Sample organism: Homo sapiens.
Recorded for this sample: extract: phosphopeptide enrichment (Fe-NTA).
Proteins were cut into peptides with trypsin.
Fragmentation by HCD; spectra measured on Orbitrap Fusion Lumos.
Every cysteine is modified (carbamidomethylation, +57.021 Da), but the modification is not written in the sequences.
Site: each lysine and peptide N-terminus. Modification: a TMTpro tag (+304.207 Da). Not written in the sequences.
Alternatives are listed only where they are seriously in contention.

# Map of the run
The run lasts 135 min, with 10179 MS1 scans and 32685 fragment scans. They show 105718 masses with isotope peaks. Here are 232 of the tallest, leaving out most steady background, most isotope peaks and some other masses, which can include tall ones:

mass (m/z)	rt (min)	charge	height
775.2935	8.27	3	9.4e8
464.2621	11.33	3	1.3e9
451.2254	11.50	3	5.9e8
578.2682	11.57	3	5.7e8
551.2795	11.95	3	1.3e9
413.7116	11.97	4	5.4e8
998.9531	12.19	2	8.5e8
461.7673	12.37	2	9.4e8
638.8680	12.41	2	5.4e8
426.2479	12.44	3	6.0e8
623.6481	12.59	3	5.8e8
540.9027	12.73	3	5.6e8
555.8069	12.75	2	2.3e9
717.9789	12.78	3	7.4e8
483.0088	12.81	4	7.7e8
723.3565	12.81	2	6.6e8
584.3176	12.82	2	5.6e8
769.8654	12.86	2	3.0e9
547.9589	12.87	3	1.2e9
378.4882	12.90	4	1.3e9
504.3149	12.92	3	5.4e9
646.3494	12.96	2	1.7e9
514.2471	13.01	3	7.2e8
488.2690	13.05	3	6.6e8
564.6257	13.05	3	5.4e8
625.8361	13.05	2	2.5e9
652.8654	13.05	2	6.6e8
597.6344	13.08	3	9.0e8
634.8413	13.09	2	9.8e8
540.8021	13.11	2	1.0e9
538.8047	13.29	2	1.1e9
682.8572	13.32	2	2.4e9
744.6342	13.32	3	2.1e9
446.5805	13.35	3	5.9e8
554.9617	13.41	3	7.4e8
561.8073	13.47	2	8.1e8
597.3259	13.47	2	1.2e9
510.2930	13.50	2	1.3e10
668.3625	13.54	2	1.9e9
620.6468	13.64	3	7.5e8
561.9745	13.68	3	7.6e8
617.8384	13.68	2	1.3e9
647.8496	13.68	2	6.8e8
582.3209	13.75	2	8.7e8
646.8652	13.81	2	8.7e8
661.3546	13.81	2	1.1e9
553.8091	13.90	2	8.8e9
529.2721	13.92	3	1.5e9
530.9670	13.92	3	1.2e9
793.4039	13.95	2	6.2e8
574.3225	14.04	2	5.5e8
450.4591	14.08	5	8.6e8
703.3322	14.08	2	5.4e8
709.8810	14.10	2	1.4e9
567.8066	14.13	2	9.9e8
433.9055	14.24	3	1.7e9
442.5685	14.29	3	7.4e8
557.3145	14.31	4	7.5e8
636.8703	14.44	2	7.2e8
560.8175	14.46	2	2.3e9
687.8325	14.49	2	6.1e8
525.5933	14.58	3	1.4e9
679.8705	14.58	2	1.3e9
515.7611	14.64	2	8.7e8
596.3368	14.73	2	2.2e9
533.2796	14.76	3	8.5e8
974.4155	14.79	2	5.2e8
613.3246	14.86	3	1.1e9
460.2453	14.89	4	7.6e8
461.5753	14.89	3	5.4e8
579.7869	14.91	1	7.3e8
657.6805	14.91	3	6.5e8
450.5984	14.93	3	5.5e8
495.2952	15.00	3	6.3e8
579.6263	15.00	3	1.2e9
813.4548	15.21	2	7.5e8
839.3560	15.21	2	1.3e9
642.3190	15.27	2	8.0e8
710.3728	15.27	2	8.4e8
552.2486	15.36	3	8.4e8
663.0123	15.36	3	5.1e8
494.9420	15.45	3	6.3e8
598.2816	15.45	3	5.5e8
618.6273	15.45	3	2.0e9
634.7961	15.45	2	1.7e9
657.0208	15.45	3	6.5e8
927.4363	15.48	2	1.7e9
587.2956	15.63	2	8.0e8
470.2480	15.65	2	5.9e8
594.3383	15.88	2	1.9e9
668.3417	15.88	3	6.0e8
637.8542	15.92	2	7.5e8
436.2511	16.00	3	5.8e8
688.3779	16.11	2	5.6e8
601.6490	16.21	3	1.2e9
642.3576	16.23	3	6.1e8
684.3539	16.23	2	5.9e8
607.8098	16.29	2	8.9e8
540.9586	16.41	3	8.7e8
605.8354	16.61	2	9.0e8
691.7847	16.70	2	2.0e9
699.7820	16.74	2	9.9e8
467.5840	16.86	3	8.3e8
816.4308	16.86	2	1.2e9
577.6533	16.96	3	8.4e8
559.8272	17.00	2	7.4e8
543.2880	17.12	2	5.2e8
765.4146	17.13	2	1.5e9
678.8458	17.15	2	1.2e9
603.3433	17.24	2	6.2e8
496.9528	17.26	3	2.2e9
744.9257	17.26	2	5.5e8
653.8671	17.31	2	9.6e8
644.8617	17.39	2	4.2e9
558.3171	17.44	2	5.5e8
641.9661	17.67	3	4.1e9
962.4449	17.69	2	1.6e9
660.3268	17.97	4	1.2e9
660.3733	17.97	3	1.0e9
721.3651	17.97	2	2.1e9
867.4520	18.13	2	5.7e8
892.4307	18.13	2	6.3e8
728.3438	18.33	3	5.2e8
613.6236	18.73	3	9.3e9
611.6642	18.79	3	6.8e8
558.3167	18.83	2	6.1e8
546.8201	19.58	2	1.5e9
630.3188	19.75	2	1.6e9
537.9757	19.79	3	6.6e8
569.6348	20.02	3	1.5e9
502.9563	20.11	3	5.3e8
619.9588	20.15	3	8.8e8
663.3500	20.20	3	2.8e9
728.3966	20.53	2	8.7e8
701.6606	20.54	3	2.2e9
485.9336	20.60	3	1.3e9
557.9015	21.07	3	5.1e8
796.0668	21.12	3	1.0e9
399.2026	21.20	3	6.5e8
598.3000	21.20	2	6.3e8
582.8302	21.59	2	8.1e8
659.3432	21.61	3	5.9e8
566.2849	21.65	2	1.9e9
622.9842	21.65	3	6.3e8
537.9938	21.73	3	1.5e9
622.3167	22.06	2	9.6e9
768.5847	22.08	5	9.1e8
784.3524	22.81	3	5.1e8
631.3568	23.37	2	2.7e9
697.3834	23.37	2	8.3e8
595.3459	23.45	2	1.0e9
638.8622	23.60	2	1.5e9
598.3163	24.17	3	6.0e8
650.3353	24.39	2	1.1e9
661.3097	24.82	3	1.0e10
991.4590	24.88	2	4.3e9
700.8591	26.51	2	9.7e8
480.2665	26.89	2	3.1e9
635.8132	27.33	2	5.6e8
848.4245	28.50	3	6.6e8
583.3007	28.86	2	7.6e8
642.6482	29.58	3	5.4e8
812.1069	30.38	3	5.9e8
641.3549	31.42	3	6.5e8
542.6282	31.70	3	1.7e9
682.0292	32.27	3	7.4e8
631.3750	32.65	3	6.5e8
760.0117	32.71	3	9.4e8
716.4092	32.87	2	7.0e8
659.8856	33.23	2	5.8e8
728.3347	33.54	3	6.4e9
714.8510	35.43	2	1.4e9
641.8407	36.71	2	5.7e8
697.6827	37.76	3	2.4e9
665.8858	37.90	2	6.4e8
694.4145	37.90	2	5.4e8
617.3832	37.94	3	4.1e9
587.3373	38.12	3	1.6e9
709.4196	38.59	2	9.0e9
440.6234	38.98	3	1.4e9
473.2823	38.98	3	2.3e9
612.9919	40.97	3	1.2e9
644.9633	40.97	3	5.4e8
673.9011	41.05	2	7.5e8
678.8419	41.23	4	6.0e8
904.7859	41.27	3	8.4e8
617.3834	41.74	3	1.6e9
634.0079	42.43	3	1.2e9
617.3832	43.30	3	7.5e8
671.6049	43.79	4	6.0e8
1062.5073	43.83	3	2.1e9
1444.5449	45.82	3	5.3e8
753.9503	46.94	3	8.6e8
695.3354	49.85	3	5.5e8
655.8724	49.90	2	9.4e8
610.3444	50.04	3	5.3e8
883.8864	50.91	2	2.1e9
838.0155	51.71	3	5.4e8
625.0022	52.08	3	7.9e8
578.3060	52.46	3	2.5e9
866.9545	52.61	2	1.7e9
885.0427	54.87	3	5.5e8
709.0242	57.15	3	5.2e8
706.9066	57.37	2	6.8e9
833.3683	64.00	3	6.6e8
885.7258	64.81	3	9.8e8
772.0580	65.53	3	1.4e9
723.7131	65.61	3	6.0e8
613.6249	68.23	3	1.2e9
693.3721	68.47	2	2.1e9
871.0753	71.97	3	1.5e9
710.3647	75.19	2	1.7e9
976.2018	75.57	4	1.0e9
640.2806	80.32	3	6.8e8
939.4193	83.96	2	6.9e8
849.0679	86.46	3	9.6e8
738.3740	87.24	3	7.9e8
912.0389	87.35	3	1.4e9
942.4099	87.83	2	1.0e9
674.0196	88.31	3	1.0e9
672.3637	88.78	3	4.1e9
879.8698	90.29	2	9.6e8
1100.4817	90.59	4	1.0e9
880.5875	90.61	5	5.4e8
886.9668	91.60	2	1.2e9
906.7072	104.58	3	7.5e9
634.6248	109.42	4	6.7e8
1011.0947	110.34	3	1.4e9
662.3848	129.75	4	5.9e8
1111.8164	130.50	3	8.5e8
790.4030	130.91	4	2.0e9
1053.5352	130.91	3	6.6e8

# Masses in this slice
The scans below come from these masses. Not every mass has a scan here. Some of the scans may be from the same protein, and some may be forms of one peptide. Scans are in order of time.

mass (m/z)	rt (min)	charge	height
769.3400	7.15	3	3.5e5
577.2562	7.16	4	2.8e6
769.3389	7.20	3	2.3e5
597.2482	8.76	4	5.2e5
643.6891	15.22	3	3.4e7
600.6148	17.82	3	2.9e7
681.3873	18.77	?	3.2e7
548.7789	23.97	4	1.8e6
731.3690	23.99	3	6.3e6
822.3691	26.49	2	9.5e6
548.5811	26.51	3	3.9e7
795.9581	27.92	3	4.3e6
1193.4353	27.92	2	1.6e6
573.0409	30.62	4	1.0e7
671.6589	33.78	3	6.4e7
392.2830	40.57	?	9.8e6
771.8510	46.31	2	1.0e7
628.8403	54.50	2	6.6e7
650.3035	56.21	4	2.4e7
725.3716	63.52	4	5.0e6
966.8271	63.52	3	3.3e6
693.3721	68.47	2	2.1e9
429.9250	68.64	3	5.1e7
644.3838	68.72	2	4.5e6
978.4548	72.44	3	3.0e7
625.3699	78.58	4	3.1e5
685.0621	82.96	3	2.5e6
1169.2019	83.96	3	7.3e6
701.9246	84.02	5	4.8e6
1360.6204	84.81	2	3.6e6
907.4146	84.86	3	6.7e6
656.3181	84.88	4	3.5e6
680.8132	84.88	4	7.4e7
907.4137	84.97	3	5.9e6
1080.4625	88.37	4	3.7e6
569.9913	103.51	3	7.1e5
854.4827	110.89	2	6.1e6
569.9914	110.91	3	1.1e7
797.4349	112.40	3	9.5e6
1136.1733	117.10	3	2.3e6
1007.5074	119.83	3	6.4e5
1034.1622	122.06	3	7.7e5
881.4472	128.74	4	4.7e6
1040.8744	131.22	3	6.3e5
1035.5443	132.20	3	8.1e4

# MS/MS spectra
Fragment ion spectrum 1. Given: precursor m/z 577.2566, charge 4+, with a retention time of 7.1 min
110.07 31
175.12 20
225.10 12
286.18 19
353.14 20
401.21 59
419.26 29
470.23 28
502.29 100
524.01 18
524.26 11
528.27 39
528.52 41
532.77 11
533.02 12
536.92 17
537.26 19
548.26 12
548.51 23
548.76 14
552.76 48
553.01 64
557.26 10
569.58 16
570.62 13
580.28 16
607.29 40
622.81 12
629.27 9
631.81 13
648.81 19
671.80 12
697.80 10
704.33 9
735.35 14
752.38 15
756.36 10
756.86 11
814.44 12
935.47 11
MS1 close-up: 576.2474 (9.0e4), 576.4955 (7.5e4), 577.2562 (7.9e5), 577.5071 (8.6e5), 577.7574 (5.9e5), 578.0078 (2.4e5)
Peptide matches: {"NT[+79.9663]PSQHSHSIQHS[+79.9663]PER": 0.98}
Source protein: Bcl-2-associated transcription factor 1 (BCLAF1, Q9NYF8)
Peak labels: 502.29 -> b2-H3PO4 | 553.01 -> precursor-H3PO4^4 M+1 | 401.21 -> y3 | 552.76 -> precursor-H3PO4^4 | 607.29 -> y5-H3PO4 | 110.07 -> imm. H | 419.26 -> b1 | 470.23 -> y4-H3PO4 | 175.12 -> y1 | 353.14 -> y5^2 | 648.81 -> y11-H3PO4^2 | 569.58 -> y14^3 | 580.28 -> y10-H3PO4^2 | 752.38 -> b11-H3PO4^2 | 735.35 -> y6-H3PO4 | 631.81 -> b9-H3PO4^2 | 225.10 -> HS internal | 671.80 -> b9-H2O^2 | 814.44 -> b5-H3PO4 | 935.47 -> y8-H3PO4 | 756.86 -> y13-H3PO4^2 M+1 | 697.80 -> y11^2 | 756.36 -> y13-H3PO4^2 | 629.27 -> y10^2

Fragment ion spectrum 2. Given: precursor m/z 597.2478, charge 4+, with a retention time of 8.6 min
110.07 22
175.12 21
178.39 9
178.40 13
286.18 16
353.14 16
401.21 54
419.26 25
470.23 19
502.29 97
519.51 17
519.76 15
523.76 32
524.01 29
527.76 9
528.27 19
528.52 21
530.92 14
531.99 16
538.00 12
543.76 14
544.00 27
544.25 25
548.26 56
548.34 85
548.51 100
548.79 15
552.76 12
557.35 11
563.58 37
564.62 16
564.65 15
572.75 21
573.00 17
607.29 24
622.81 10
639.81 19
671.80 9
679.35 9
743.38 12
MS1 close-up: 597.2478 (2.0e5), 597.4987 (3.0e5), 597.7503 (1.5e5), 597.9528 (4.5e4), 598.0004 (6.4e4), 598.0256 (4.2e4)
Peptide matches: {"NT[+79.9663]PSQHSHS[+79.9663]IQHS[+79.9663]PER": 0.45, "NT[+79.9663]PSQHS[+79.9663]HSIQHS[+79.9663]PER": 0.25, "NT[+79.9663]PS[+79.9663]QHSHSIQHS[+79.9663]PER": 0.15}
Source protein: Bcl-2-associated transcription factor 1 (BCLAF1, Q9NYF8)
Peak labels (top candidate): 502.29 -> b2-H3PO4 | 401.21 -> y3 | 419.26 -> b1 | 607.29 -> y5-H3PO4 | 110.07 -> imm. H | 175.12 -> y1 | 572.75 -> precursor-H3PO4^4 | 470.23 -> y4-H3PO4 | 573.00 -> precursor-H3PO4^4 M+1 | 353.14 -> y5^2 | 519.76 -> b7-H3PO4^2 | 671.80 -> b9-H3PO4^2

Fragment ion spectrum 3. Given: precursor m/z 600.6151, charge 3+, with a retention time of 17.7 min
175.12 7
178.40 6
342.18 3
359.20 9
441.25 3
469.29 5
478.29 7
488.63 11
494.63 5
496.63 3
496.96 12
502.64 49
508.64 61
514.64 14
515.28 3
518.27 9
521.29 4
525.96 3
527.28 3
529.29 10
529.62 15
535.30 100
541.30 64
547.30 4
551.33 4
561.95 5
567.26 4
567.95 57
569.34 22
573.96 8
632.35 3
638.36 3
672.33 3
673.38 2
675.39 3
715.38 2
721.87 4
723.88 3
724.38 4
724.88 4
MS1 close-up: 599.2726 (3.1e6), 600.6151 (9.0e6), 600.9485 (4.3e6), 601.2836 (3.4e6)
Peptide matches: {"RS[+79.9663]LS[+79.9663]RS[+79.9663]PLPSR": 0.80}
Source protein: Cyclin-dependent kinase 12 (CDK12, Q9NYV4), if the peptide is right
Peak labels: 567.95 -> precursor-H3PO4^3 | 569.34 -> y5 | 359.20 -> y3 | 175.12 -> y1 | 551.33 -> y5-H2O | 724.38 -> b3-NH3 | 567.26 -> b6-H3PO4^2 | 638.36 -> y6-H3PO4 | 672.33 -> b8-H3PO4^2 | 342.18 -> y3-NH3

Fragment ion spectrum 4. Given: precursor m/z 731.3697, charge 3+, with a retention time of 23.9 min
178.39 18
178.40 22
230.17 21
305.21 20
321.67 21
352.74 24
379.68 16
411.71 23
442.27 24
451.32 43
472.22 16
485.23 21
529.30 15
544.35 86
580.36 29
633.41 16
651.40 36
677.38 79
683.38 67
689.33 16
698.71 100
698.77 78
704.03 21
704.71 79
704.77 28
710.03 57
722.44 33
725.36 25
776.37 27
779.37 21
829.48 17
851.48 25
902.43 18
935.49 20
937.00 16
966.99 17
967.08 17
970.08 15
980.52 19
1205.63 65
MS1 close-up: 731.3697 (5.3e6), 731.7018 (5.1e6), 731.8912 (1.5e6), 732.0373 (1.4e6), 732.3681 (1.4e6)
Peptide matches: {"RT[+79.9663]PTM[+15.9949]PQEEAAEK": 0.98}
Source protein: a variant or close relative of Cyclin-dependent kinase 12 (CDK12, Q9NYV4)
Peak labels: 698.71 -> precursor-H3PO4^3 | 544.35 -> b2-H3PO4 | 1205.63 -> y8 | 710.03 -> precursor-CH4SO^3 | 451.32 -> y1 | 651.40 -> y3 | 722.44 -> y4 | 580.36 -> y2 | 851.48 -> y5 | 725.36 -> precursor-H2O^3 | 411.71 -> b4-H2O^2 | 485.23 -> b5-H2O^2 | 321.67 -> b2^2 | 305.21 -> tag ion | 980.52 -> y6

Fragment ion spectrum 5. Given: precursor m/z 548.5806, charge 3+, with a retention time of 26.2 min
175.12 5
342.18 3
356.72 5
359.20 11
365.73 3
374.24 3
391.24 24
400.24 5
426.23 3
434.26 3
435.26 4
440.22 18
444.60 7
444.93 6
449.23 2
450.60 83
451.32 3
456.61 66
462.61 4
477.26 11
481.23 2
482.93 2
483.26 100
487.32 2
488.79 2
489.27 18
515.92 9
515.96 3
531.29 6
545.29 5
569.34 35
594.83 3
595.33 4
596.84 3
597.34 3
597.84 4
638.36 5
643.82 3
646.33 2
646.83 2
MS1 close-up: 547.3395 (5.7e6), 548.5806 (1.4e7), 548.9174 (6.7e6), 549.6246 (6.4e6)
Peptide matches: {"S[+79.9663]LS[+79.9663]RS[+79.9663]PLPSR": 0.85}
Source protein: Cyclin-dependent kinase 12 (CDK12, Q9NYV4)
Peak labels: 569.34 -> y5 | 359.20 -> y3 | 515.92 -> precursor-H3PO4^3 | 175.12 -> y1 | 638.36 -> y6-H3PO4 | 342.18 -> y3-NH3 | 487.32 -> b2-H3PO4 | 481.23 -> y8-H3PO4^2

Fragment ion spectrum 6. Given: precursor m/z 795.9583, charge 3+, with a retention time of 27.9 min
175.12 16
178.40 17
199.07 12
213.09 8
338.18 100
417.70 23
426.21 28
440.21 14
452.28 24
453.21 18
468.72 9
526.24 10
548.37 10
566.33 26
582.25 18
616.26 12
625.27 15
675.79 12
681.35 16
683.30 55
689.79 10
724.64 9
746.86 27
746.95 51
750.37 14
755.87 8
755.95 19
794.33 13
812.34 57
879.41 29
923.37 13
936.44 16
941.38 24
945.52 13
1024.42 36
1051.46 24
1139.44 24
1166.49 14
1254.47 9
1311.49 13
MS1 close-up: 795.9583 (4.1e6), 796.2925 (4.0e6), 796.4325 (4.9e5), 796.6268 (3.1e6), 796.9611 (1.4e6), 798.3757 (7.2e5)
Peptide matches: {"FNDS[+79.9663]EGDDT[+79.9663]EETEDYR": 0.99}
Source protein: Bcl-2-associated transcription factor 1 (BCLAF1, Q9NYF8)
Peak labels: 338.18 -> y2 | 812.34 -> y6 | 683.30 -> y5 | 1024.42 -> y8-H3PO4 | 879.41 -> b5-H3PO4 | 566.33 -> b2 | 1139.44 -> y9-H3PO4 | 941.38 -> y7 | 452.28 -> b1 | 1051.46 -> b7-H3PO4 | 453.21 -> y3 | 582.25 -> y4 | 175.12 -> y1 | 681.35 -> b3 | 936.44 -> b6-H3PO4 | 750.37 -> b4-H3PO4 | 1166.49 -> b8-H3PO4 | 794.33 -> y6-H2O | 923.37 -> y7-H2O | 1311.49 -> y11-H3PO4 | 1254.47 -> y10-H3PO4

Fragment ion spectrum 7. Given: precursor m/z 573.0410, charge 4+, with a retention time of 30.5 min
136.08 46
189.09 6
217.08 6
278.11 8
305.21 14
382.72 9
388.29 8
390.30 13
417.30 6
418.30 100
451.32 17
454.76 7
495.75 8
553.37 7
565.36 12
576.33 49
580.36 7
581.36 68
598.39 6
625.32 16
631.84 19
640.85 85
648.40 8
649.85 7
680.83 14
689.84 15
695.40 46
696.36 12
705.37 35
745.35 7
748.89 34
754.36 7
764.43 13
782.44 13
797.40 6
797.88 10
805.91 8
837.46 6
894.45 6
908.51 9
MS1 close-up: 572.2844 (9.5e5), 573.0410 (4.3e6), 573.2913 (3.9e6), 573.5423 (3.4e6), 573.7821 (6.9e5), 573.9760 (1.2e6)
Peptide matches: {"LYNSEESRPYT[+79.9663]NK": 0.95}
Source protein: Cyclin-dependent kinase 12 (CDK12, Q9NYV4)
Peak labels: 418.30 -> b1 | 640.85 -> y8-H3PO4^2 | 581.36 -> b2 | 576.33 -> y7-H3PO4^2 | 136.08 -> imm. Y | 695.40 -> b3 | 705.37 -> y9-H3PO4^2 | 748.89 -> y10-H3PO4^2 | 451.32 -> y1 | 625.32 -> y7^2 | 689.84 -> y8^2 | 305.21 -> tag ion | 680.83 -> y8-H2O^2 | 782.44 -> b4 | 390.30 -> a1 | 764.43 -> b4-H2O | 565.36 -> y2 | 797.88 -> y10^2 | 908.51 -> y5-H3PO4 | 805.91 -> y11-H3PO4^2 | 648.40 -> y3-H3PO4 | 278.11 -> YN internal | 454.76 -> y5-H3PO4^2 | 553.37 -> a2 | 754.36 -> y9^2 | 745.35 -> y9-H2O^2 | 217.08 -> SE internal | 894.45 -> b5-NH3 | 189.09 -> SE-CO internal

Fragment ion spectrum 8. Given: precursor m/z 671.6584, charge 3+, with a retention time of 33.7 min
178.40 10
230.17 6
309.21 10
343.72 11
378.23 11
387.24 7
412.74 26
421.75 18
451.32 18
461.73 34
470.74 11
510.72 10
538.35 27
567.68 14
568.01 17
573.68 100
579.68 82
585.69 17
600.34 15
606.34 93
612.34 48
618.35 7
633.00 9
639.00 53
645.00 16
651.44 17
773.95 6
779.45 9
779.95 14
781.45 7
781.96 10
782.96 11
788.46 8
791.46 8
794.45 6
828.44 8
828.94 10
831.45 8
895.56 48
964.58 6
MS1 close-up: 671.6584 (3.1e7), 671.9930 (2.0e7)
Peptide matches: {"RRS[+79.9663]S[+79.9663]S[+79.9663]PFLSK": 0.99}
Source protein: Cyclin-dependent kinase 12 (CDK12, Q9NYV4)
Peak labels: 639.00 -> precursor-H3PO4^3 | 895.56 -> y5 | 538.35 -> y2 | 451.32 -> y1 | 651.44 -> y3 | 343.72 -> b3-H3PO4^2 | 510.72 -> b5-H3PO4^2 | 309.21 -> b2^2 | 964.58 -> y6-H3PO4

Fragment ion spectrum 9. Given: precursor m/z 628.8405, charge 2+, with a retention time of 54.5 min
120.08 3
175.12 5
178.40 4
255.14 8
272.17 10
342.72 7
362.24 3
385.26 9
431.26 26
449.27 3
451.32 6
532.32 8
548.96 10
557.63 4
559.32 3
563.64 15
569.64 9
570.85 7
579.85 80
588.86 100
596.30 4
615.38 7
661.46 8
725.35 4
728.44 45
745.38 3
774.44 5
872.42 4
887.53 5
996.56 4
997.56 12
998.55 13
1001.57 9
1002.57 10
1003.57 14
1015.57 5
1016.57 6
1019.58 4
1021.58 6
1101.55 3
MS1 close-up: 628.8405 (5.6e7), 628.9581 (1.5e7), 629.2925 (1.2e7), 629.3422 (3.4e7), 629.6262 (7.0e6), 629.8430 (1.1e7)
Peptide matches: {"GS[+79.9663]PVFLPR": 0.99}
Source protein: Cyclin-dependent kinase 12 (CDK12, Q9NYV4)
Peak labels: 579.85 -> precursor-H3PO4^2 | 728.44 -> y6 | 431.26 -> b2-H3PO4 | 272.17 -> y2 | 385.26 -> y3 | 255.14 -> y2-NH3 | 532.32 -> y4 | 774.44 -> b5-H3PO4 | 175.12 -> y1 | 887.53 -> b6-H3PO4 | 872.42 -> b5 | 725.35 -> b4 | 362.24 -> b1 | 120.08 -> imm. F

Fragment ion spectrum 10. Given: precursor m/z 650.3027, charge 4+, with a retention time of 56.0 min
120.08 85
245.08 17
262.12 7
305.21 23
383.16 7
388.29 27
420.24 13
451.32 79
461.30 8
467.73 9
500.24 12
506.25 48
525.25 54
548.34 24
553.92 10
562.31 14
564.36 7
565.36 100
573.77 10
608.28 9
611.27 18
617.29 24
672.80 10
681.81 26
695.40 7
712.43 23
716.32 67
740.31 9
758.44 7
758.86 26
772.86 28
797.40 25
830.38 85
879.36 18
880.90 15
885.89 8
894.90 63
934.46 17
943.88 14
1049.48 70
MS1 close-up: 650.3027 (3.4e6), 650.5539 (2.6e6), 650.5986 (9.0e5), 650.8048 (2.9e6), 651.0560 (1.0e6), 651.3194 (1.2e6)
Peptide matches: {"DTFEHDPSES[+79.9663]IDEFNK": 0.80, "DTFEHDPS[+79.9663]ESIDEFNK": 0.20}
Source protein: Bcl-2-associated transcription factor 1 (BCLAF1, Q9NYF8)
Peak labels (top candidate): 565.36 -> y2 | 120.08 -> imm. F | 830.38 -> b12-H3PO4^2 | 451.32 -> y1 | 1049.48 -> b6 | 716.32 -> b10-H3PO4^2 | 894.90 -> b13-H3PO4^2 | 525.25 -> b6^2 | 772.86 -> b11-H3PO4^2 | 681.81 -> b9^2 | 797.40 -> b4 | 617.29 -> b8^2 | 548.34 -> y2-NH3 | 712.43 -> y3 | 305.21 -> tag ion | 879.36 -> b12^2 | 934.46 -> b5 | 245.08 -> DE internal | 943.88 -> b13^2 | 420.24 -> b1 | 672.80 -> b9-H2O^2 | 573.77 -> b7^2 | 608.28 -> b8-H2O^2 | 467.73 -> b5^2 | 262.12 -> FN internal | 695.40 -> y3-NH3

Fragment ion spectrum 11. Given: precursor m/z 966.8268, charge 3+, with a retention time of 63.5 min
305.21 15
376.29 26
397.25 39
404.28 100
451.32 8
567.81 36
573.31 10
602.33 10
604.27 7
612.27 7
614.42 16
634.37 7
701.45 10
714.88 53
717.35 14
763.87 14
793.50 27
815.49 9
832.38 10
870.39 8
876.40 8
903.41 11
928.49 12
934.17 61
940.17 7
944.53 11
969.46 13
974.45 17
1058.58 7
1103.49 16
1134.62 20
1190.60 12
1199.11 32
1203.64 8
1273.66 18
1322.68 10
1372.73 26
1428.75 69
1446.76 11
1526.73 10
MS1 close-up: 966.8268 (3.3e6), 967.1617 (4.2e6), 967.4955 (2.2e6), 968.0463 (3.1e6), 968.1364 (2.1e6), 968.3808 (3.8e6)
Peptide matches: {"VPLSNENSQVPQS[+79.9663]PEDWRK": 0.99}
Source protein: Abnormal spindle-like microcephaly-associated protein (ASPM, Q8IZT6)
Peak labels: 404.28 -> b1 | 1428.75 -> y9-H3PO4 | 934.17 -> precursor-H3PO4^3 | 714.88 -> y9-H3PO4^2 | 397.25 -> y3^2 | 567.81 -> y6^2 | 1199.11 -> y18-H3PO4^2 | 793.50 -> y3 | 1372.73 -> b10 | 376.29 -> a1 | 1134.62 -> y6 | 1273.66 -> b9 | 614.42 -> b3 | 305.21 -> tag ion | 763.87 -> y9^2 | 969.46 -> y13-NH3^2 | 944.53 -> b6 | 701.45 -> b4 | 602.33 -> y7-H3PO4^2 | 1526.73 -> y9 | 815.49 -> b5 | 451.32 -> y1 | 1203.64 -> y7-H3PO4 | 1058.58 -> b7

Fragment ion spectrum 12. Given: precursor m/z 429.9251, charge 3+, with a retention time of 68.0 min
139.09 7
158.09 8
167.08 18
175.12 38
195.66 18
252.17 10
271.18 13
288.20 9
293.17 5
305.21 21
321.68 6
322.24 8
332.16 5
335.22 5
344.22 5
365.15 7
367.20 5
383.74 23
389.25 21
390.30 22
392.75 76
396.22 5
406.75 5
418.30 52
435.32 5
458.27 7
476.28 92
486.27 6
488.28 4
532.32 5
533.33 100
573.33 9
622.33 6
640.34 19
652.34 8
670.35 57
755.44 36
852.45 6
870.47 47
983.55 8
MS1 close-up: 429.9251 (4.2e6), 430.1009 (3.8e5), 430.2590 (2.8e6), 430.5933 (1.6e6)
Peptide matches: {"IDIS[-18.0106]PSTLR": 0.90}
Source protein: Bcl-2-associated transcription factor 1 (BCLAF1, Q9NYF8)
Peak labels: 533.33 -> b2 | 476.28 -> y4 | 418.30 -> b1 | 870.47 -> y8 | 175.12 -> y1 | 755.44 -> y7 | 390.30 -> a1 | 389.25 -> y3 | 305.21 -> tag ion | 167.08 -> S[-18.0106]P internal | 271.18 -> y2-NH3 | 288.20 -> y2 | 573.33 -> y5 | 158.09 -> y1-NH3 | 139.09 -> S[-18.0106]P-CO internal | 458.27 -> y4-H2O | 852.45 -> y8-H2O | 321.68 -> y6^2 | 367.20 -> IS[-18.0106]PS internal

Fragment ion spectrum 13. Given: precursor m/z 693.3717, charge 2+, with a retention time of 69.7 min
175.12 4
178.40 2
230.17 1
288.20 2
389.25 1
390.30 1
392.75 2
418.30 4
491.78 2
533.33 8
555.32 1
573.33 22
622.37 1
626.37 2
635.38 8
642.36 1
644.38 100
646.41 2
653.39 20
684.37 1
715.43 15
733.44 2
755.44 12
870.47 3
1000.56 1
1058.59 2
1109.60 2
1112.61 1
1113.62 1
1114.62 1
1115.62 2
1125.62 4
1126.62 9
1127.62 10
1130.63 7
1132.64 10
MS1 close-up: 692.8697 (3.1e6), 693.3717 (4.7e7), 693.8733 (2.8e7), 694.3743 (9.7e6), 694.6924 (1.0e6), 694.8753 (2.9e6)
Against scan 12, this peptide measures about 97.98 Da heavier. The peaks in common include that scan's b1, b2, y1, y2, y3 and y5.
Peptide matches: {"IDIS[+79.9663]PSTLR": 0.95}
Source protein: Bcl-2-associated transcription factor 1 (BCLAF1, Q9NYF8)
Peak labels: 644.38 -> precursor-H3PO4^2 | 573.33 -> y5 | 715.43 -> b4-H3PO4 | 755.44 -> y7-H3PO4 | 533.33 -> b2 | 175.12 -> y1 | 418.30 -> b1 | 870.47 -> y8-H3PO4 | 288.20 -> y2 | 646.41 -> b3 | 684.37 -> precursor-H2O^2 | 390.30 -> a1 | 555.32 -> y5-H2O | 1000.56 -> b7-H3PO4 | 642.36 -> y6-H3PO4 | 389.25 -> y3

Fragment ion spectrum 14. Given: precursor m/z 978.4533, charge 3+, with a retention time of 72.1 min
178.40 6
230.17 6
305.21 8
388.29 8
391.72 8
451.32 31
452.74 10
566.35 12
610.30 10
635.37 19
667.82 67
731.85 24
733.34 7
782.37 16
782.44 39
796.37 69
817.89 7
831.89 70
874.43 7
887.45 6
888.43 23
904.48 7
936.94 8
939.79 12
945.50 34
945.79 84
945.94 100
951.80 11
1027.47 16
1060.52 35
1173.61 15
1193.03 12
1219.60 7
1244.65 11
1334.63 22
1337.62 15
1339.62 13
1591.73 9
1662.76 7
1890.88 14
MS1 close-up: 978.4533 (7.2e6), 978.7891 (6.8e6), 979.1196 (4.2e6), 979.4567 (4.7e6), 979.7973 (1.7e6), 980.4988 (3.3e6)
Peptide matches: {"GRAEGEWEDQEALDYFS[+79.9663]DK": 0.99}
Source protein: Bcl-2-associated transcription factor 1 (BCLAF1, Q9NYF8)
Peak labels: 945.94 -> b14^2 | 945.79 -> precursor-H3PO4^3 | 831.89 -> b12^2 | 796.37 -> b11^2 | 667.82 -> b9^2 | 782.44 -> y4-H3PO4 | 1060.52 -> y6-H3PO4 | 945.50 -> y5-H3PO4 | 451.32 -> y1 | 731.85 -> b10^2 | 888.43 -> b13^2 | 1334.63 -> b9 | 635.37 -> y3-H3PO4 | 1027.47 -> b15^2 | 1173.61 -> y7-H3PO4 | 1890.88 -> b14 | 1193.03 -> b18-H3PO4^2 | 566.35 -> y2 | 1244.65 -> y8-H3PO4 | 610.30 -> b8^2 | 452.74 -> b6^2 | 1591.73 -> b11 | 305.21 -> tag ion | 391.72 -> y4-H3PO4^2 | 936.94 -> b14-H2O^2 | 1219.60 -> b8 | 1662.76 -> b12 | 904.48 -> b6 | 733.34 -> y3 | 887.45 -> b6-NH3

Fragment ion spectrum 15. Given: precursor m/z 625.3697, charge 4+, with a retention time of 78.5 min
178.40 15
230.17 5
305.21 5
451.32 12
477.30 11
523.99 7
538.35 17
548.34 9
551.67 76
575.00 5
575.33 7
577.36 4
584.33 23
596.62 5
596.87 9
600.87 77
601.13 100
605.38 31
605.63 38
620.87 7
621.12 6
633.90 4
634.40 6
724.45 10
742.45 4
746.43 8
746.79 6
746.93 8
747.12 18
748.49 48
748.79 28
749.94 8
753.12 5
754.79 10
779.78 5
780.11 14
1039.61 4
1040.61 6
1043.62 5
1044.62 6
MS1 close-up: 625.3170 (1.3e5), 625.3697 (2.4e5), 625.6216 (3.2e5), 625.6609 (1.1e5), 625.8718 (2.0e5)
Peptide matches: {"KTDLSIFRT[+79.9663]PISK": 0.98}
Source protein: Abnormal spindle-like microcephaly-associated protein (ASPM, Q8IZT6)
Peak labels: 601.13 -> precursor-H3PO4^4 M+1 | 600.87 -> precursor-H3PO4^4 | 748.49 -> y4 | 584.33 -> b9^3 | 538.35 -> y2 | 451.32 -> y1 | 477.30 -> b3^2 | 724.45 -> y10-H3PO4^2 | 620.87 -> precursor-H2O^4 | 523.99 -> b8^3 | 621.12 -> precursor-NH3^4 | 634.40 -> b6^2 M+1 | 305.21 -> tag ion | 633.90 -> b6^2 | 577.36 -> b5^2

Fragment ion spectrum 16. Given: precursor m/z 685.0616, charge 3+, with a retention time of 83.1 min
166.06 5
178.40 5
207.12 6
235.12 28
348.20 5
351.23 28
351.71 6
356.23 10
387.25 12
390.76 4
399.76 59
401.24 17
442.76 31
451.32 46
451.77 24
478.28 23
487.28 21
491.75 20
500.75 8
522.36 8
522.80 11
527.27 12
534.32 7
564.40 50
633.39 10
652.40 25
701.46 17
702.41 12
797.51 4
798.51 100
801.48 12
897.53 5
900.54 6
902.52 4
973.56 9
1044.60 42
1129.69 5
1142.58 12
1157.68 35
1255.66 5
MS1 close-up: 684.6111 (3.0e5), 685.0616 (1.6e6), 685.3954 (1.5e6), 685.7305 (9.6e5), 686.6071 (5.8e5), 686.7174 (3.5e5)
Peptide matches: {"TQVS[+79.9663]VTAAIPHLK": 0.98}
Source protein: Cyclin-dependent kinase 12 (CDK12, Q9NYV4)
Peak labels: 798.51 -> y4 | 399.76 -> y4^2 | 564.40 -> y2 | 451.32 -> y1 | 1044.60 -> b8-H3PO4 | 1157.68 -> b9-H3PO4 | 235.12 -> PH internal | 351.23 -> y3^2 | 652.40 -> precursor-H3PO4^3 | 701.46 -> y3 | 801.48 -> b5-H3PO4 | 1142.58 -> b8 | 702.41 -> b4-H3PO4 | 633.39 -> b3 | 973.56 -> b7-H3PO4 | 534.32 -> b2 | 207.12 -> PH-CO internal | 348.20 -> IPH internal | 1255.66 -> b9 | 902.52 -> b6-H3PO4

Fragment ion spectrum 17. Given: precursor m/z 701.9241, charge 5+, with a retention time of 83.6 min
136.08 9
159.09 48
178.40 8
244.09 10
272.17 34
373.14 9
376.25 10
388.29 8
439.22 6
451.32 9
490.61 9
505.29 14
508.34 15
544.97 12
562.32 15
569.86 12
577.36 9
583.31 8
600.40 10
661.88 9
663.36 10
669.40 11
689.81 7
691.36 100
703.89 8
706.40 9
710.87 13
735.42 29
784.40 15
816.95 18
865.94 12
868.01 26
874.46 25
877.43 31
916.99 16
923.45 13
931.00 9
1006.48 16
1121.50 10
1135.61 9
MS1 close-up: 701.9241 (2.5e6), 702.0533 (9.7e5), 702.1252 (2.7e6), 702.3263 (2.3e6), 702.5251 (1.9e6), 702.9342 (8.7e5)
Peptide matches: {"AEGEWEDQEALDYFS[+79.9663]DKES[+79.9663]GK": 0.99}
Source protein: Bcl-2-associated transcription factor 1 (BCLAF1, Q9NYF8)
Peak labels: 691.36 -> b4 | 159.09 -> imm. W | 877.43 -> b5 | 1006.48 -> b6 | 784.40 -> y8-H3PO4^2 | 562.32 -> b3 | 508.34 -> y2 | 505.29 -> b2 | 710.87 -> y7-H3PO4^2 | 923.45 -> y10-H3PO4^2 | 865.94 -> y9-H3PO4^2 | 569.86 -> y5-H3PO4^2 | 663.36 -> a4 | 1121.50 -> b7 | 244.09 -> DQ internal | 376.25 -> b1 | 706.40 -> y4-H3PO4 | 451.32 -> y1 | 136.08 -> imm. Y | 577.36 -> y3-H3PO4 | 373.14 -> EDQ internal

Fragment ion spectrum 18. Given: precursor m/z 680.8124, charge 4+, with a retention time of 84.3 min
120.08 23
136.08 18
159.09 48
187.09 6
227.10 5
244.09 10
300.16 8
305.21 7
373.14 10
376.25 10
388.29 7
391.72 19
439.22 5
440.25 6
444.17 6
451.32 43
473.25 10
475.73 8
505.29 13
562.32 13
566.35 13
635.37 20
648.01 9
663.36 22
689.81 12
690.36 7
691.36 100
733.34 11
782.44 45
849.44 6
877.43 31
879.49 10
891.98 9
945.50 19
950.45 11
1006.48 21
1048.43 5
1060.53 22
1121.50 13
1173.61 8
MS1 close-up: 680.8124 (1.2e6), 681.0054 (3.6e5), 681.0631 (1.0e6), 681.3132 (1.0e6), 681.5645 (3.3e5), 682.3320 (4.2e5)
Compared with scan 14, this peptide measures about 213.12 Da lighter. The peaks in common include scan 14's y1, y2 and y3. Shifted by that mass: scan 14's b6 to 691.36 (b4 here), b8 to 1006.48 (b6 here), b9 to 1121.50 (b7 here).
Peptide matches: {"AEGEWEDQEALDYFS[+79.9663]DK": 0.99}
Source protein: Bcl-2-associated transcription factor 1 (BCLAF1, Q9NYF8)
Peak labels: 691.36 -> b4 | 159.09 -> imm. W | 782.44 -> y4-H3PO4 | 451.32 -> y1 | 877.43 -> b5 | 120.08 -> imm. F | 1060.53 -> y6-H3PO4 | 663.36 -> a4 | 1006.48 -> b6 | 635.37 -> y3-H3PO4 | 945.50 -> y5-H3PO4 | 391.72 -> y4-H3PO4^2 | 136.08 -> imm. Y | 562.32 -> b3 | 505.29 -> b2 | 1121.50 -> b7 | 566.35 -> y2 | 733.34 -> y3 | 373.14 -> EDQ internal | 244.09 -> DQ internal | 473.25 -> y5-H3PO4^2 | 376.25 -> b1 | 1173.61 -> y7-H3PO4 | 300.16 -> ALD internal | 305.21 -> tag ion | 849.44 -> a5 | 444.17 -> DQEA internal

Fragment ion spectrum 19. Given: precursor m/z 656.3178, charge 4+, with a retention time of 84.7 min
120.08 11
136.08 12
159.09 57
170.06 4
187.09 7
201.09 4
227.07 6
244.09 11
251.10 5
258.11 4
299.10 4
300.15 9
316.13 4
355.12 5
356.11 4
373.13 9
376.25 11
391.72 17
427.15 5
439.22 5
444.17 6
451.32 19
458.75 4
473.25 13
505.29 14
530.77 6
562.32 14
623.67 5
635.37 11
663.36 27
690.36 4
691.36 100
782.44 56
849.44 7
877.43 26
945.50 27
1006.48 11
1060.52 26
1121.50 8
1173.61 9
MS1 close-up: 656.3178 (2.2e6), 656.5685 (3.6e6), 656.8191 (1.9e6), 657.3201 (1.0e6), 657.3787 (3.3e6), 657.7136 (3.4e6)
Compared with scan 18, the neutral mass is about 97.98 Da lighter. The peaks in common include scan 18's b1, b2, b3, b4, b5, b6, b7 and y1. Shifted by that mass: scan 18's y3 to 635.37.
Peptide matches: {"AEGEWEDQEALDYFS[-18.0106]DK": 0.85}
Source protein: Bcl-2-associated transcription factor 1 (BCLAF1, Q9NYF8)
Peak labels: 691.36 -> b4 | 159.09 -> imm. W | 782.44 -> y4 | 663.36 -> a4 | 945.50 -> y5 | 1060.52 -> y6 | 877.43 -> b5 | 451.32 -> y1 | 391.72 -> y4^2 | 562.32 -> b3 | 505.29 -> b2 | 473.25 -> y5^2 | 136.08 -> imm. Y | 244.09 -> DQ internal | 1006.48 -> b6 | 635.37 -> y3 | 120.08 -> imm. F | 376.25 -> b1 | 300.15 -> ALD internal | 373.13 -> EDQ internal | 1173.61 -> y7 | 1121.50 -> b7 | 849.44 -> a5 | 530.77 -> y6^2 | 444.17 -> DQEA internal | 355.12 -> EDQ-H2O internal | 316.13 -> EW internal | 201.09 -> EA internal | 258.11 -> QE internal

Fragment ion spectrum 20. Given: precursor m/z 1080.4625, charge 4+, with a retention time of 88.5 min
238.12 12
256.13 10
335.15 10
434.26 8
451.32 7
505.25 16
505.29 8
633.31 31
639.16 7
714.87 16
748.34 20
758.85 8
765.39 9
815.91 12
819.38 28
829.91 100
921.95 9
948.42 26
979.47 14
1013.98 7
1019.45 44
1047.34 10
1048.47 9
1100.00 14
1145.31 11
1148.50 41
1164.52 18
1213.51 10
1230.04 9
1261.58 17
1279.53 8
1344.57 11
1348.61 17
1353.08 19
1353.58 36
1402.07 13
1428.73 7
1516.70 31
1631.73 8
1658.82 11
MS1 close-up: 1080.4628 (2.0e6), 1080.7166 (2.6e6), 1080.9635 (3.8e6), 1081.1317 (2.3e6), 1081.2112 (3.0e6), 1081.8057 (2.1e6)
Peptide matches: {"EAPERPSLEDTEPSDS[+79.9663]GDEMMDPASLEAEADQGLCR": 0.95}
Source protein: Non-structural maintenance of chromosomes element 4 homolog A (NSMCE4A, Q9NXX6)
Peak labels: 829.91 -> b12^2 | 1019.45 -> y9 | 1148.50 -> y10 | 1353.58 -> b22-H3PO4^2 M+1 | 633.31 -> y5 | 1516.70 -> y14 | 819.38 -> y7 | 948.42 -> y8 | 748.34 -> y6 | 1353.08 -> b22-H3PO4^2 | 1164.52 -> b19-H3PO4^2 | 1261.58 -> y11 | 1348.61 -> y12 | 505.25 -> y4 | 714.87 -> b10^2 | 1100.00 -> b18-H3PO4^2 | 979.47 -> b15^2 | 1402.07 -> b22^2 | 238.12 -> PAS-H2O internal | 1658.82 -> b12 | 335.15 -> y2 | 1213.51 -> b19^2 | 256.13 -> PAS internal | 1230.04 -> b20-H3PO4^2 | 921.95 -> b14^2 | 765.39 -> b11^2 | 1631.73 -> y15 | 434.26 -> b1 | 758.85 -> y14^2 | 505.29 -> b2 | 1428.73 -> b10 | 1013.98 -> b16-H3PO4^2 | 639.16 -> PSDS[+79.9663]GD internal

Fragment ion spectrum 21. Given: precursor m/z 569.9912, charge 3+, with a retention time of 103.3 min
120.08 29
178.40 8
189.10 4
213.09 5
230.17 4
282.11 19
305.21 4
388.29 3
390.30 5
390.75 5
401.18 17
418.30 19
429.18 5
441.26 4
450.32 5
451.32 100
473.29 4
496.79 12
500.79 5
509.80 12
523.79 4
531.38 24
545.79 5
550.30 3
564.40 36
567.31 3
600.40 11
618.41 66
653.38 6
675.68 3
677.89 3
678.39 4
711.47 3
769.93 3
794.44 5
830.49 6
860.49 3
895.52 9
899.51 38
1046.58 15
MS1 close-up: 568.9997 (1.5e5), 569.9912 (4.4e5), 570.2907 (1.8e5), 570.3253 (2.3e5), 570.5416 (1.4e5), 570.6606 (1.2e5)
Peptide matches: {"ILSPDS[+79.9663]FIK": 0.99}
Source protein: Abnormal spindle-like microcephaly-associated protein (ASPM, Q8IZT6)
Peak labels: 451.32 -> y1 | 618.41 -> b3 | 899.51 -> b6-H3PO4 | 564.40 -> y2 | 120.08 -> imm. F | 531.38 -> b2 | 418.30 -> b1 | 1046.58 -> b7-H3PO4 | 496.79 -> y6-H3PO4^2 | 600.40 -> b3-H2O | 895.52 -> y5-H3PO4 | 830.49 -> b5 | 390.75 -> y4-H3PO4^2 | 213.09 -> PD internal | 390.30 -> a1 | 305.21 -> tag ion | 711.47 -> y3

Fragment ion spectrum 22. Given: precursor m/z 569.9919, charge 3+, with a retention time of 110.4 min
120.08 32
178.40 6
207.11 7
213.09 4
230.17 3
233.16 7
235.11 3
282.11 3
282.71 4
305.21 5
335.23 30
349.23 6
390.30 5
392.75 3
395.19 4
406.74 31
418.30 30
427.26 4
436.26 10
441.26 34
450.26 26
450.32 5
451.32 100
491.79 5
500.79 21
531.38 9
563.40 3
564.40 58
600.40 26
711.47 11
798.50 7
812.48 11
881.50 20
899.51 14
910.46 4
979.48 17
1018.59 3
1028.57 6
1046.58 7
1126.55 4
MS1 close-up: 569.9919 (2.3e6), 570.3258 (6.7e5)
Same precursor as scan 21, but 7 min later. A modification may sit on another residue here, which would move the fragments between the two sites. Shared peaks include that scan's b1, b2, y1, y2 and y3.
Peptide matches: {"ILS[+79.9663]PDSFIK": 0.99}
Source protein: Abnormal spindle-like microcephaly-associated protein (ASPM, Q8IZT6)
Peak labels: 451.32 -> y1 | 564.40 -> y2 | 120.08 -> imm. F | 418.30 -> b1 | 600.40 -> b3-H3PO4 | 979.48 -> b6-H2O | 899.51 -> b6-H3PO4 | 711.47 -> y3 | 812.48 -> b5-H3PO4 | 531.38 -> b2 | 207.11 -> SF-CO internal | 798.50 -> y4 | 1046.58 -> b7-H3PO4 | 390.30 -> a1 | 305.21 -> tag ion | 213.09 -> PD internal | 282.71 -> y2^2 | 910.46 -> b5 | 1126.55 -> b7-H2O | 235.11 -> SF internal

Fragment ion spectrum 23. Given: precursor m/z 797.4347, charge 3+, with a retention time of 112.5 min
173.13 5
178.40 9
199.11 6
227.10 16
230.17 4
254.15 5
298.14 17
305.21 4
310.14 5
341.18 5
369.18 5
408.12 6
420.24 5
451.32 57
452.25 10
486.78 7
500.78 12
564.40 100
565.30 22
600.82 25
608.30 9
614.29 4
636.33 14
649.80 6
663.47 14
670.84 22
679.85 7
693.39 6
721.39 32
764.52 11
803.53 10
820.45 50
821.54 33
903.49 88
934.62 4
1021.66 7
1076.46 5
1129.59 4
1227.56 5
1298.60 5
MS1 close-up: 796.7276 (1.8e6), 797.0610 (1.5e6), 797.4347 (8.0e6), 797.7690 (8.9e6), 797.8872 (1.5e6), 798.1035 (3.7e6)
Peptide matches: {"DMGLVT[+79.9663]PEAASLGTVIK": 0.99}
Source protein: Cyclin-dependent kinase 12 (CDK12, Q9NYV4)
Peak labels: 564.40 -> y2 | 903.49 -> b6-H3PO4 | 451.32 -> y1 | 820.45 -> b5 | 821.54 -> y5 | 721.39 -> b4 | 298.14 -> PEA internal | 227.10 -> PE internal | 663.47 -> y3 | 764.52 -> y4 | 803.53 -> y5-H2O | 608.30 -> b3 | 1021.66 -> y7 | 199.11 -> PE-CO internal | 693.39 -> a4 | 408.12 -> T[+79.9663]PE internal | 1227.56 -> b8 | 369.18 -> PEAA internal | 420.24 -> b1 | 1298.60 -> b9 | 934.62 -> y6 | 305.21 -> tag ion | 1129.59 -> b8-H3PO4

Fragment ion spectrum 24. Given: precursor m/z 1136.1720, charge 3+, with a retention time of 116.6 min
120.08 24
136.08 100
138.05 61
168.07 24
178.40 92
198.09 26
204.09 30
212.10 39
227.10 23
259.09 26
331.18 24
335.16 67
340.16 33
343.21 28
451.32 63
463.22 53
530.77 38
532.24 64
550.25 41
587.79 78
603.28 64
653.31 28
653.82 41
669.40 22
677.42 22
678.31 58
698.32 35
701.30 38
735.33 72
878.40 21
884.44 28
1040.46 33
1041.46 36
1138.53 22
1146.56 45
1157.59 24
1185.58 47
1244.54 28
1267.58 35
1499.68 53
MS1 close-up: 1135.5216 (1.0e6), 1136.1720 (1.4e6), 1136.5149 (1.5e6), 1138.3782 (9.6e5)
Peptide matches: no reliable match

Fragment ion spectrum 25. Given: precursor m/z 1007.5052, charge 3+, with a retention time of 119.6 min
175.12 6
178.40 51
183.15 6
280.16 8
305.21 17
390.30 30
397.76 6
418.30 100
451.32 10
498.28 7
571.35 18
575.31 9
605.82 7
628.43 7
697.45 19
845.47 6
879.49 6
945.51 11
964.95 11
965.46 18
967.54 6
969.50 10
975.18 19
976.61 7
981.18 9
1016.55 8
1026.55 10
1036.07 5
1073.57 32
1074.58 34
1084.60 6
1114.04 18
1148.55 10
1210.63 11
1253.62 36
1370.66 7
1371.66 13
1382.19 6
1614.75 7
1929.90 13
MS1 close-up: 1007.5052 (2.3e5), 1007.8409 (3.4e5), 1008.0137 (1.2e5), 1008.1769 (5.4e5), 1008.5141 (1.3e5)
Peptide matches: {"IPIS[+79.9663]PISPAFNECHGATCLPLSVR": 0.90}
Source protein: Abnormal spindle-like microcephaly-associated protein (ASPM, Q8IZT6)
Peak labels: 418.30 -> b1 | 1074.58 -> b7-H2O | 1073.57 -> y10 | 390.30 -> a1 | 697.45 -> b4-H3PO4 | 965.46 -> b14-H2O^2 | 571.35 -> y5 | 305.21 -> tag ion | 1929.90 -> b14-H2O | 945.51 -> y8 | 1210.63 -> y11 | 964.95 -> y17^2 | 1016.55 -> y9 | 628.43 -> b3 | 1370.66 -> y12 | 605.82 -> y11^2 | 175.12 -> y1

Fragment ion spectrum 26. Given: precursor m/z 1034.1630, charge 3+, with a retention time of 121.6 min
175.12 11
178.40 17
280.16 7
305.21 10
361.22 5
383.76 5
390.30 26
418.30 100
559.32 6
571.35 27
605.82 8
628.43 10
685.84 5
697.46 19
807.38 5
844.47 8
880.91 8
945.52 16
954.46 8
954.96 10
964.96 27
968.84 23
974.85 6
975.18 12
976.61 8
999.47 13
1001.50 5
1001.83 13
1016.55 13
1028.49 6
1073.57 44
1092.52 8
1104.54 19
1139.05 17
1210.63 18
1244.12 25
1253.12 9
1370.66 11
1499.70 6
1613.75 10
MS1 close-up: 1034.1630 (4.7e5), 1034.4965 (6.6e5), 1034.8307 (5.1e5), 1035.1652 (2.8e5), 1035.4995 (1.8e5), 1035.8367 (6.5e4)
Against scan 25, this peptide measures about 79.97 Da heavier. The peaks in common include that scan's y5, y8, y9, y10, y11, y11^2, y12 and y17^2.
Peptide matches: {"IPIS[+79.9663]PIS[+79.9663]PAFNECHGATCLPLSVR": 0.99}
Source protein: Abnormal spindle-like microcephaly-associated protein (ASPM, Q8IZT6)
Peak labels: 418.30 -> b1 | 1073.57 -> y10 | 571.35 -> y5 | 964.96 -> y17^2 | 390.30 -> a1 | 697.46 -> b4-H3PO4 | 1104.54 -> y20-H3PO4^2 | 1210.63 -> y11 | 945.52 -> y8 | 1016.55 -> y9 | 999.47 -> y18-H3PO4^2 | 1001.83 -> precursor-H3PO4^3 M+1 | 175.12 -> y1 | 1370.66 -> y12 | 628.43 -> b3 | 1613.75 -> y14 | 305.21 -> tag ion | 605.82 -> y11^2 | 844.47 -> y7 | 880.91 -> y15^2 | 1028.49 -> precursor-NH3^3 | 1499.70 -> y13 | 807.38 -> y14^2 | 361.22 -> y3 | 1001.50 -> precursor-H3PO4^3 | 685.84 -> y12^2

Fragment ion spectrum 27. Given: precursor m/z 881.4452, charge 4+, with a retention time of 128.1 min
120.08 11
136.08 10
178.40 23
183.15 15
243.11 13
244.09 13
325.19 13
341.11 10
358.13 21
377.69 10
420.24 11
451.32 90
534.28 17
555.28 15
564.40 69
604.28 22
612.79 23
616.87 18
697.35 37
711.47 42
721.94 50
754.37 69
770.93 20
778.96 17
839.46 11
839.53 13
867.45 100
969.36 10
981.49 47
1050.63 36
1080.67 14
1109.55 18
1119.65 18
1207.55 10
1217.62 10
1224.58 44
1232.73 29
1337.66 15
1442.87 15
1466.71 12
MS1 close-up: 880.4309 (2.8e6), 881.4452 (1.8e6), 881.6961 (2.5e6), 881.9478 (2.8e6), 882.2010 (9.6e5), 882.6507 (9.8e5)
Peptide matches: {"DNYGLNQDLESESVNPILS[+79.9663]PNQFLK": 0.99}
Source protein: Abnormal spindle-like microcephaly-associated protein (ASPM, Q8IZT6)
Peak labels: 867.45 -> b5 | 451.32 -> y1 | 754.37 -> b4 | 564.40 -> y2 | 721.94 -> y10-H3PO4^2 | 981.49 -> b6 | 1224.58 -> b8 | 711.47 -> y3 | 697.35 -> b3 | 1050.63 -> y6 | 1232.73 -> y8-H3PO4 | 358.13 -> NQD internal | 770.93 -> y10^2 | 616.87 -> y8-H3PO4^2 | 1109.55 -> b7 | 1119.65 -> y7-H3PO4 | 534.28 -> b2 | 778.96 -> y11-H3PO4^2 | 1442.87 -> y10-H3PO4 | 1337.66 -> b9 | 839.53 -> y4 | 243.11 -> NQ internal | 244.09 -> QD internal | 325.19 -> NPI internal | 1466.71 -> b10 | 120.08 -> imm. F | 839.46 -> a5 | 420.24 -> b1 | 1217.62 -> y7 | 136.08 -> imm. Y | 1207.55 -> b8-NH3

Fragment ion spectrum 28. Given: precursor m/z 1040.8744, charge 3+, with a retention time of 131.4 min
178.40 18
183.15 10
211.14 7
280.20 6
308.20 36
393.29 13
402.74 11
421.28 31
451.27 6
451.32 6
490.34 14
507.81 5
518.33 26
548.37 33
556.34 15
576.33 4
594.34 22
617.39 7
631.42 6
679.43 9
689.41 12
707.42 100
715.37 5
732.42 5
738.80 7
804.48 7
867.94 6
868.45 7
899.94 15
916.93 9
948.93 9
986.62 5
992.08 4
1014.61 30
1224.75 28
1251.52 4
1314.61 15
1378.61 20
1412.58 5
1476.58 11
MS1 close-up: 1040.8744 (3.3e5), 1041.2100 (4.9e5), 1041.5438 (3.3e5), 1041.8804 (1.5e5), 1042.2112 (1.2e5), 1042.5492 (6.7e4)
Peptide matches: {"TSTLPPLPLPPLLPGDDDM[+15.9949]DS[+79.9663]PK": 0.90}
Source protein: Cyclin-dependent kinase 12 (CDK12, Q9NYV4)
Peak labels: 707.42 -> b4 | 308.20 -> LPP internal | 548.37 -> y2 | 421.28 -> LPPL internal | 1014.61 -> b7 | 1224.75 -> b9 | 518.33 -> PPLPL internal | 594.34 -> b3 | 1378.61 -> y10-H3PO4 | 899.94 -> y14-H3PO4^2 | 689.41 -> b4-H2O | 1476.58 -> y10 | 183.15 -> LP-CO internal | 948.93 -> y14^2 | 679.43 -> a4 | 916.93 -> y14-CH4SO^2 | 211.14 -> LP internal | 804.48 -> b5 | 617.39 -> y3-H3PO4 | 738.80 -> y10^2 | 451.32 -> y1 | 631.42 -> PLPPLL internal | 715.37 -> y3 | 1412.58 -> y10-CH4SO | 986.62 -> a7 | 732.42 -> y4-H3PO4 | 576.33 -> b3-H2O

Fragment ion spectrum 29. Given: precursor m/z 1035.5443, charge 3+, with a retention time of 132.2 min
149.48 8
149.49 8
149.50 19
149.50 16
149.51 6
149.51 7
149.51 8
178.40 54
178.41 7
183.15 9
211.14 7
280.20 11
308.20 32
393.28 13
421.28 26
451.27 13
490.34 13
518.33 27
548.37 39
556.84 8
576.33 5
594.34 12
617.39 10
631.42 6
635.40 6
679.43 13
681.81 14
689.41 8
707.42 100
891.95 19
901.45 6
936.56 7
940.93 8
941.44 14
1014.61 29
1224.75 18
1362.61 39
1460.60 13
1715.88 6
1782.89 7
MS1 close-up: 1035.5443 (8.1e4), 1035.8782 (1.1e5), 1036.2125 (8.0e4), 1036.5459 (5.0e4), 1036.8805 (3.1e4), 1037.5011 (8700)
Compared with scan 28, this peptide measures about 15.99 Da lighter. The peaks in common include that scan's b3, b4, b7, b9 and y2. Moved by the same mass, divided by the ion's charge: that scan's y10 to 1460.60, y14^2 to 940.93.
Peptide matches: {"TSTLPPLPLPPLLPGDDDMDS[+79.9663]PK": 0.90}
Source protein: Cyclin-dependent kinase 12 (CDK12, Q9NYV4)
Peak labels: 707.42 -> b4 | 548.37 -> y2 | 1362.61 -> y10-H3PO4 | 308.20 -> LPP internal | 1014.61 -> b7 | 518.33 -> PPLPL internal | 421.28 -> LPPL internal | 891.95 -> y14-H3PO4^2 | 1224.75 -> b9 | 681.81 -> y10-H3PO4^2 | 941.44 -> y14^2 M+1 | 679.43 -> a4 | 1460.60 -> y10 | 594.34 -> b3 | 617.39 -> y3-H3PO4 | 183.15 -> LP-CO internal | 940.93 -> y14^2 | 689.41 -> b4-H2O | 1782.89 -> y14-H3PO4 | 211.14 -> LP internal | 631.42 -> PLPPLL internal | 576.33 -> b3-H2O

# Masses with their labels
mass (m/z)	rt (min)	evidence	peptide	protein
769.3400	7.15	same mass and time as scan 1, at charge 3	NT[+79.9663]PSQHSHSIQHS[+79.9663]PER	BCLAF1
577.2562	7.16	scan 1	NT[+79.9663]PSQHSHSIQHS[+79.9663]PER	BCLAF1
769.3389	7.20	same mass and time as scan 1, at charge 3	NT[+79.9663]PSQHSHSIQHS[+79.9663]PER	BCLAF1
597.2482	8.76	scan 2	NT[+79.9663]PSQHSHS[+79.9663]IQHS[+79.9663]PER (site uncertain)	BCLAF1
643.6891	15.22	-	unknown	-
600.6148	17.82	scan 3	RS[+79.9663]LS[+79.9663]RS[+79.9663]PLPSR (uncertain)	CDK12, if the peptide is right
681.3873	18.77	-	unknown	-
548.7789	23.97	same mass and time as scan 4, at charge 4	RT[+79.9663]PTM[+15.9949]PQEEAAEK	a variant or close relative of CDK12
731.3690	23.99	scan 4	RT[+79.9663]PTM[+15.9949]PQEEAAEK	a variant or close relative of CDK12
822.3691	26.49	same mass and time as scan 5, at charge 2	S[+79.9663]LS[+79.9663]RS[+79.9663]PLPSR	CDK12
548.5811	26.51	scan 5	S[+79.9663]LS[+79.9663]RS[+79.9663]PLPSR	CDK12
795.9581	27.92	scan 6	FNDS[+79.9663]EGDDT[+79.9663]EETEDYR	BCLAF1
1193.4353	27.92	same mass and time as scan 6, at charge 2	FNDS[+79.9663]EGDDT[+79.9663]EETEDYR	BCLAF1
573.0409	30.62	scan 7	LYNSEESRPYT[+79.9663]NK	CDK12
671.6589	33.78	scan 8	RRS[+79.9663]S[+79.9663]S[+79.9663]PFLSK	CDK12
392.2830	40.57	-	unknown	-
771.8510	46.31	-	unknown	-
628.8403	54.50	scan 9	GS[+79.9663]PVFLPR	CDK12
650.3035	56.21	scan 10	DTFEHDPSES[+79.9663]IDEFNK (site uncertain)	BCLAF1
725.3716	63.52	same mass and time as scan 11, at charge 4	VPLSNENSQVPQS[+79.9663]PEDWRK	ASPM
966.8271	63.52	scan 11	VPLSNENSQVPQS[+79.9663]PEDWRK	ASPM
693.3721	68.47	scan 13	IDIS[+79.9663]PSTLR	BCLAF1
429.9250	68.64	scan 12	IDIS[-18.0106]PSTLR	BCLAF1
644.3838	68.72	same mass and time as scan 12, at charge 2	IDIS[-18.0106]PSTLR	BCLAF1
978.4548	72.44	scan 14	GRAEGEWEDQEALDYFS[+79.9663]DK	BCLAF1
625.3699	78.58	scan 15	KTDLSIFRT[+79.9663]PISK	ASPM
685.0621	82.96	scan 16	TQVS[+79.9663]VTAAIPHLK	CDK12
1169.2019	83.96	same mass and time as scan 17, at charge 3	AEGEWEDQEALDYFS[+79.9663]DKES[+79.9663]GK	BCLAF1
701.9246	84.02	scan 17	AEGEWEDQEALDYFS[+79.9663]DKES[+79.9663]GK	BCLAF1
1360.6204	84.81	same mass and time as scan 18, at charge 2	AEGEWEDQEALDYFS[+79.9663]DK	BCLAF1
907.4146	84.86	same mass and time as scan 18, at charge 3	AEGEWEDQEALDYFS[+79.9663]DK	BCLAF1
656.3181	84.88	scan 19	AEGEWEDQEALDYFS[-18.0106]DK	BCLAF1
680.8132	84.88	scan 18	AEGEWEDQEALDYFS[+79.9663]DK	BCLAF1
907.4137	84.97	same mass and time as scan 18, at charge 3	AEGEWEDQEALDYFS[+79.9663]DK	BCLAF1
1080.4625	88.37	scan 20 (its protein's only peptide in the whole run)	EAPERPSLEDTEPSDS[+79.9663]GDEMMDPASLEAEADQGLCR	NSMCE4A (rests on one peptide)
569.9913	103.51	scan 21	ILSPDS[+79.9663]FIK	ASPM
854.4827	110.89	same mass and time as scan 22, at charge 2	ILS[+79.9663]PDSFIK	ASPM
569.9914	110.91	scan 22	ILS[+79.9663]PDSFIK	ASPM
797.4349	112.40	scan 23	DMGLVT[+79.9663]PEAASLGTVIK	CDK12
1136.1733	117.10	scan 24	unknown	-
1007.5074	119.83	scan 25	IPIS[+79.9663]PISPAFNECHGATCLPLSVR	ASPM
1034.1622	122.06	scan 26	IPIS[+79.9663]PIS[+79.9663]PAFNECHGATCLPLSVR	ASPM
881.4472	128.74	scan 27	DNYGLNQDLESESVNPILS[+79.9663]PNQFLK	ASPM
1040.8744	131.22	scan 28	TSTLPPLPLPPLLPGDDDM[+15.9949]DS[+79.9663]PK	CDK12
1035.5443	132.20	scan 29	TSTLPPLPLPPLLPGDDDMDS[+79.9663]PK	CDK12

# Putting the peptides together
- Scans 1, 2, 6, 10, 12, 13, 14, 17, 18 and 19: 7 peptides of Bcl-2-associated transcription factor 1 (BCLAF1, Q9NYF8). These scans cover residues 189-204, 256-271, 369-391, 394-409 and 655-663 of its 920 residues.
- Scans 4, 5, 7, 8, 9, 16, 23, 28 and 29: 8 peptides of Cyclin-dependent kinase 12 (CDK12, Q9NYV4) or of its close relatives. Scan 3 may belong here too.
- Scans 11, 15, 21, 22, 25, 26 and 27: 5 peptides of Abnormal spindle-like microcephaly-associated protein (ASPM, Q8IZT6). These scans cover residues 219-242, 365-398, 413-431 and 639-651 of its 3477 residues.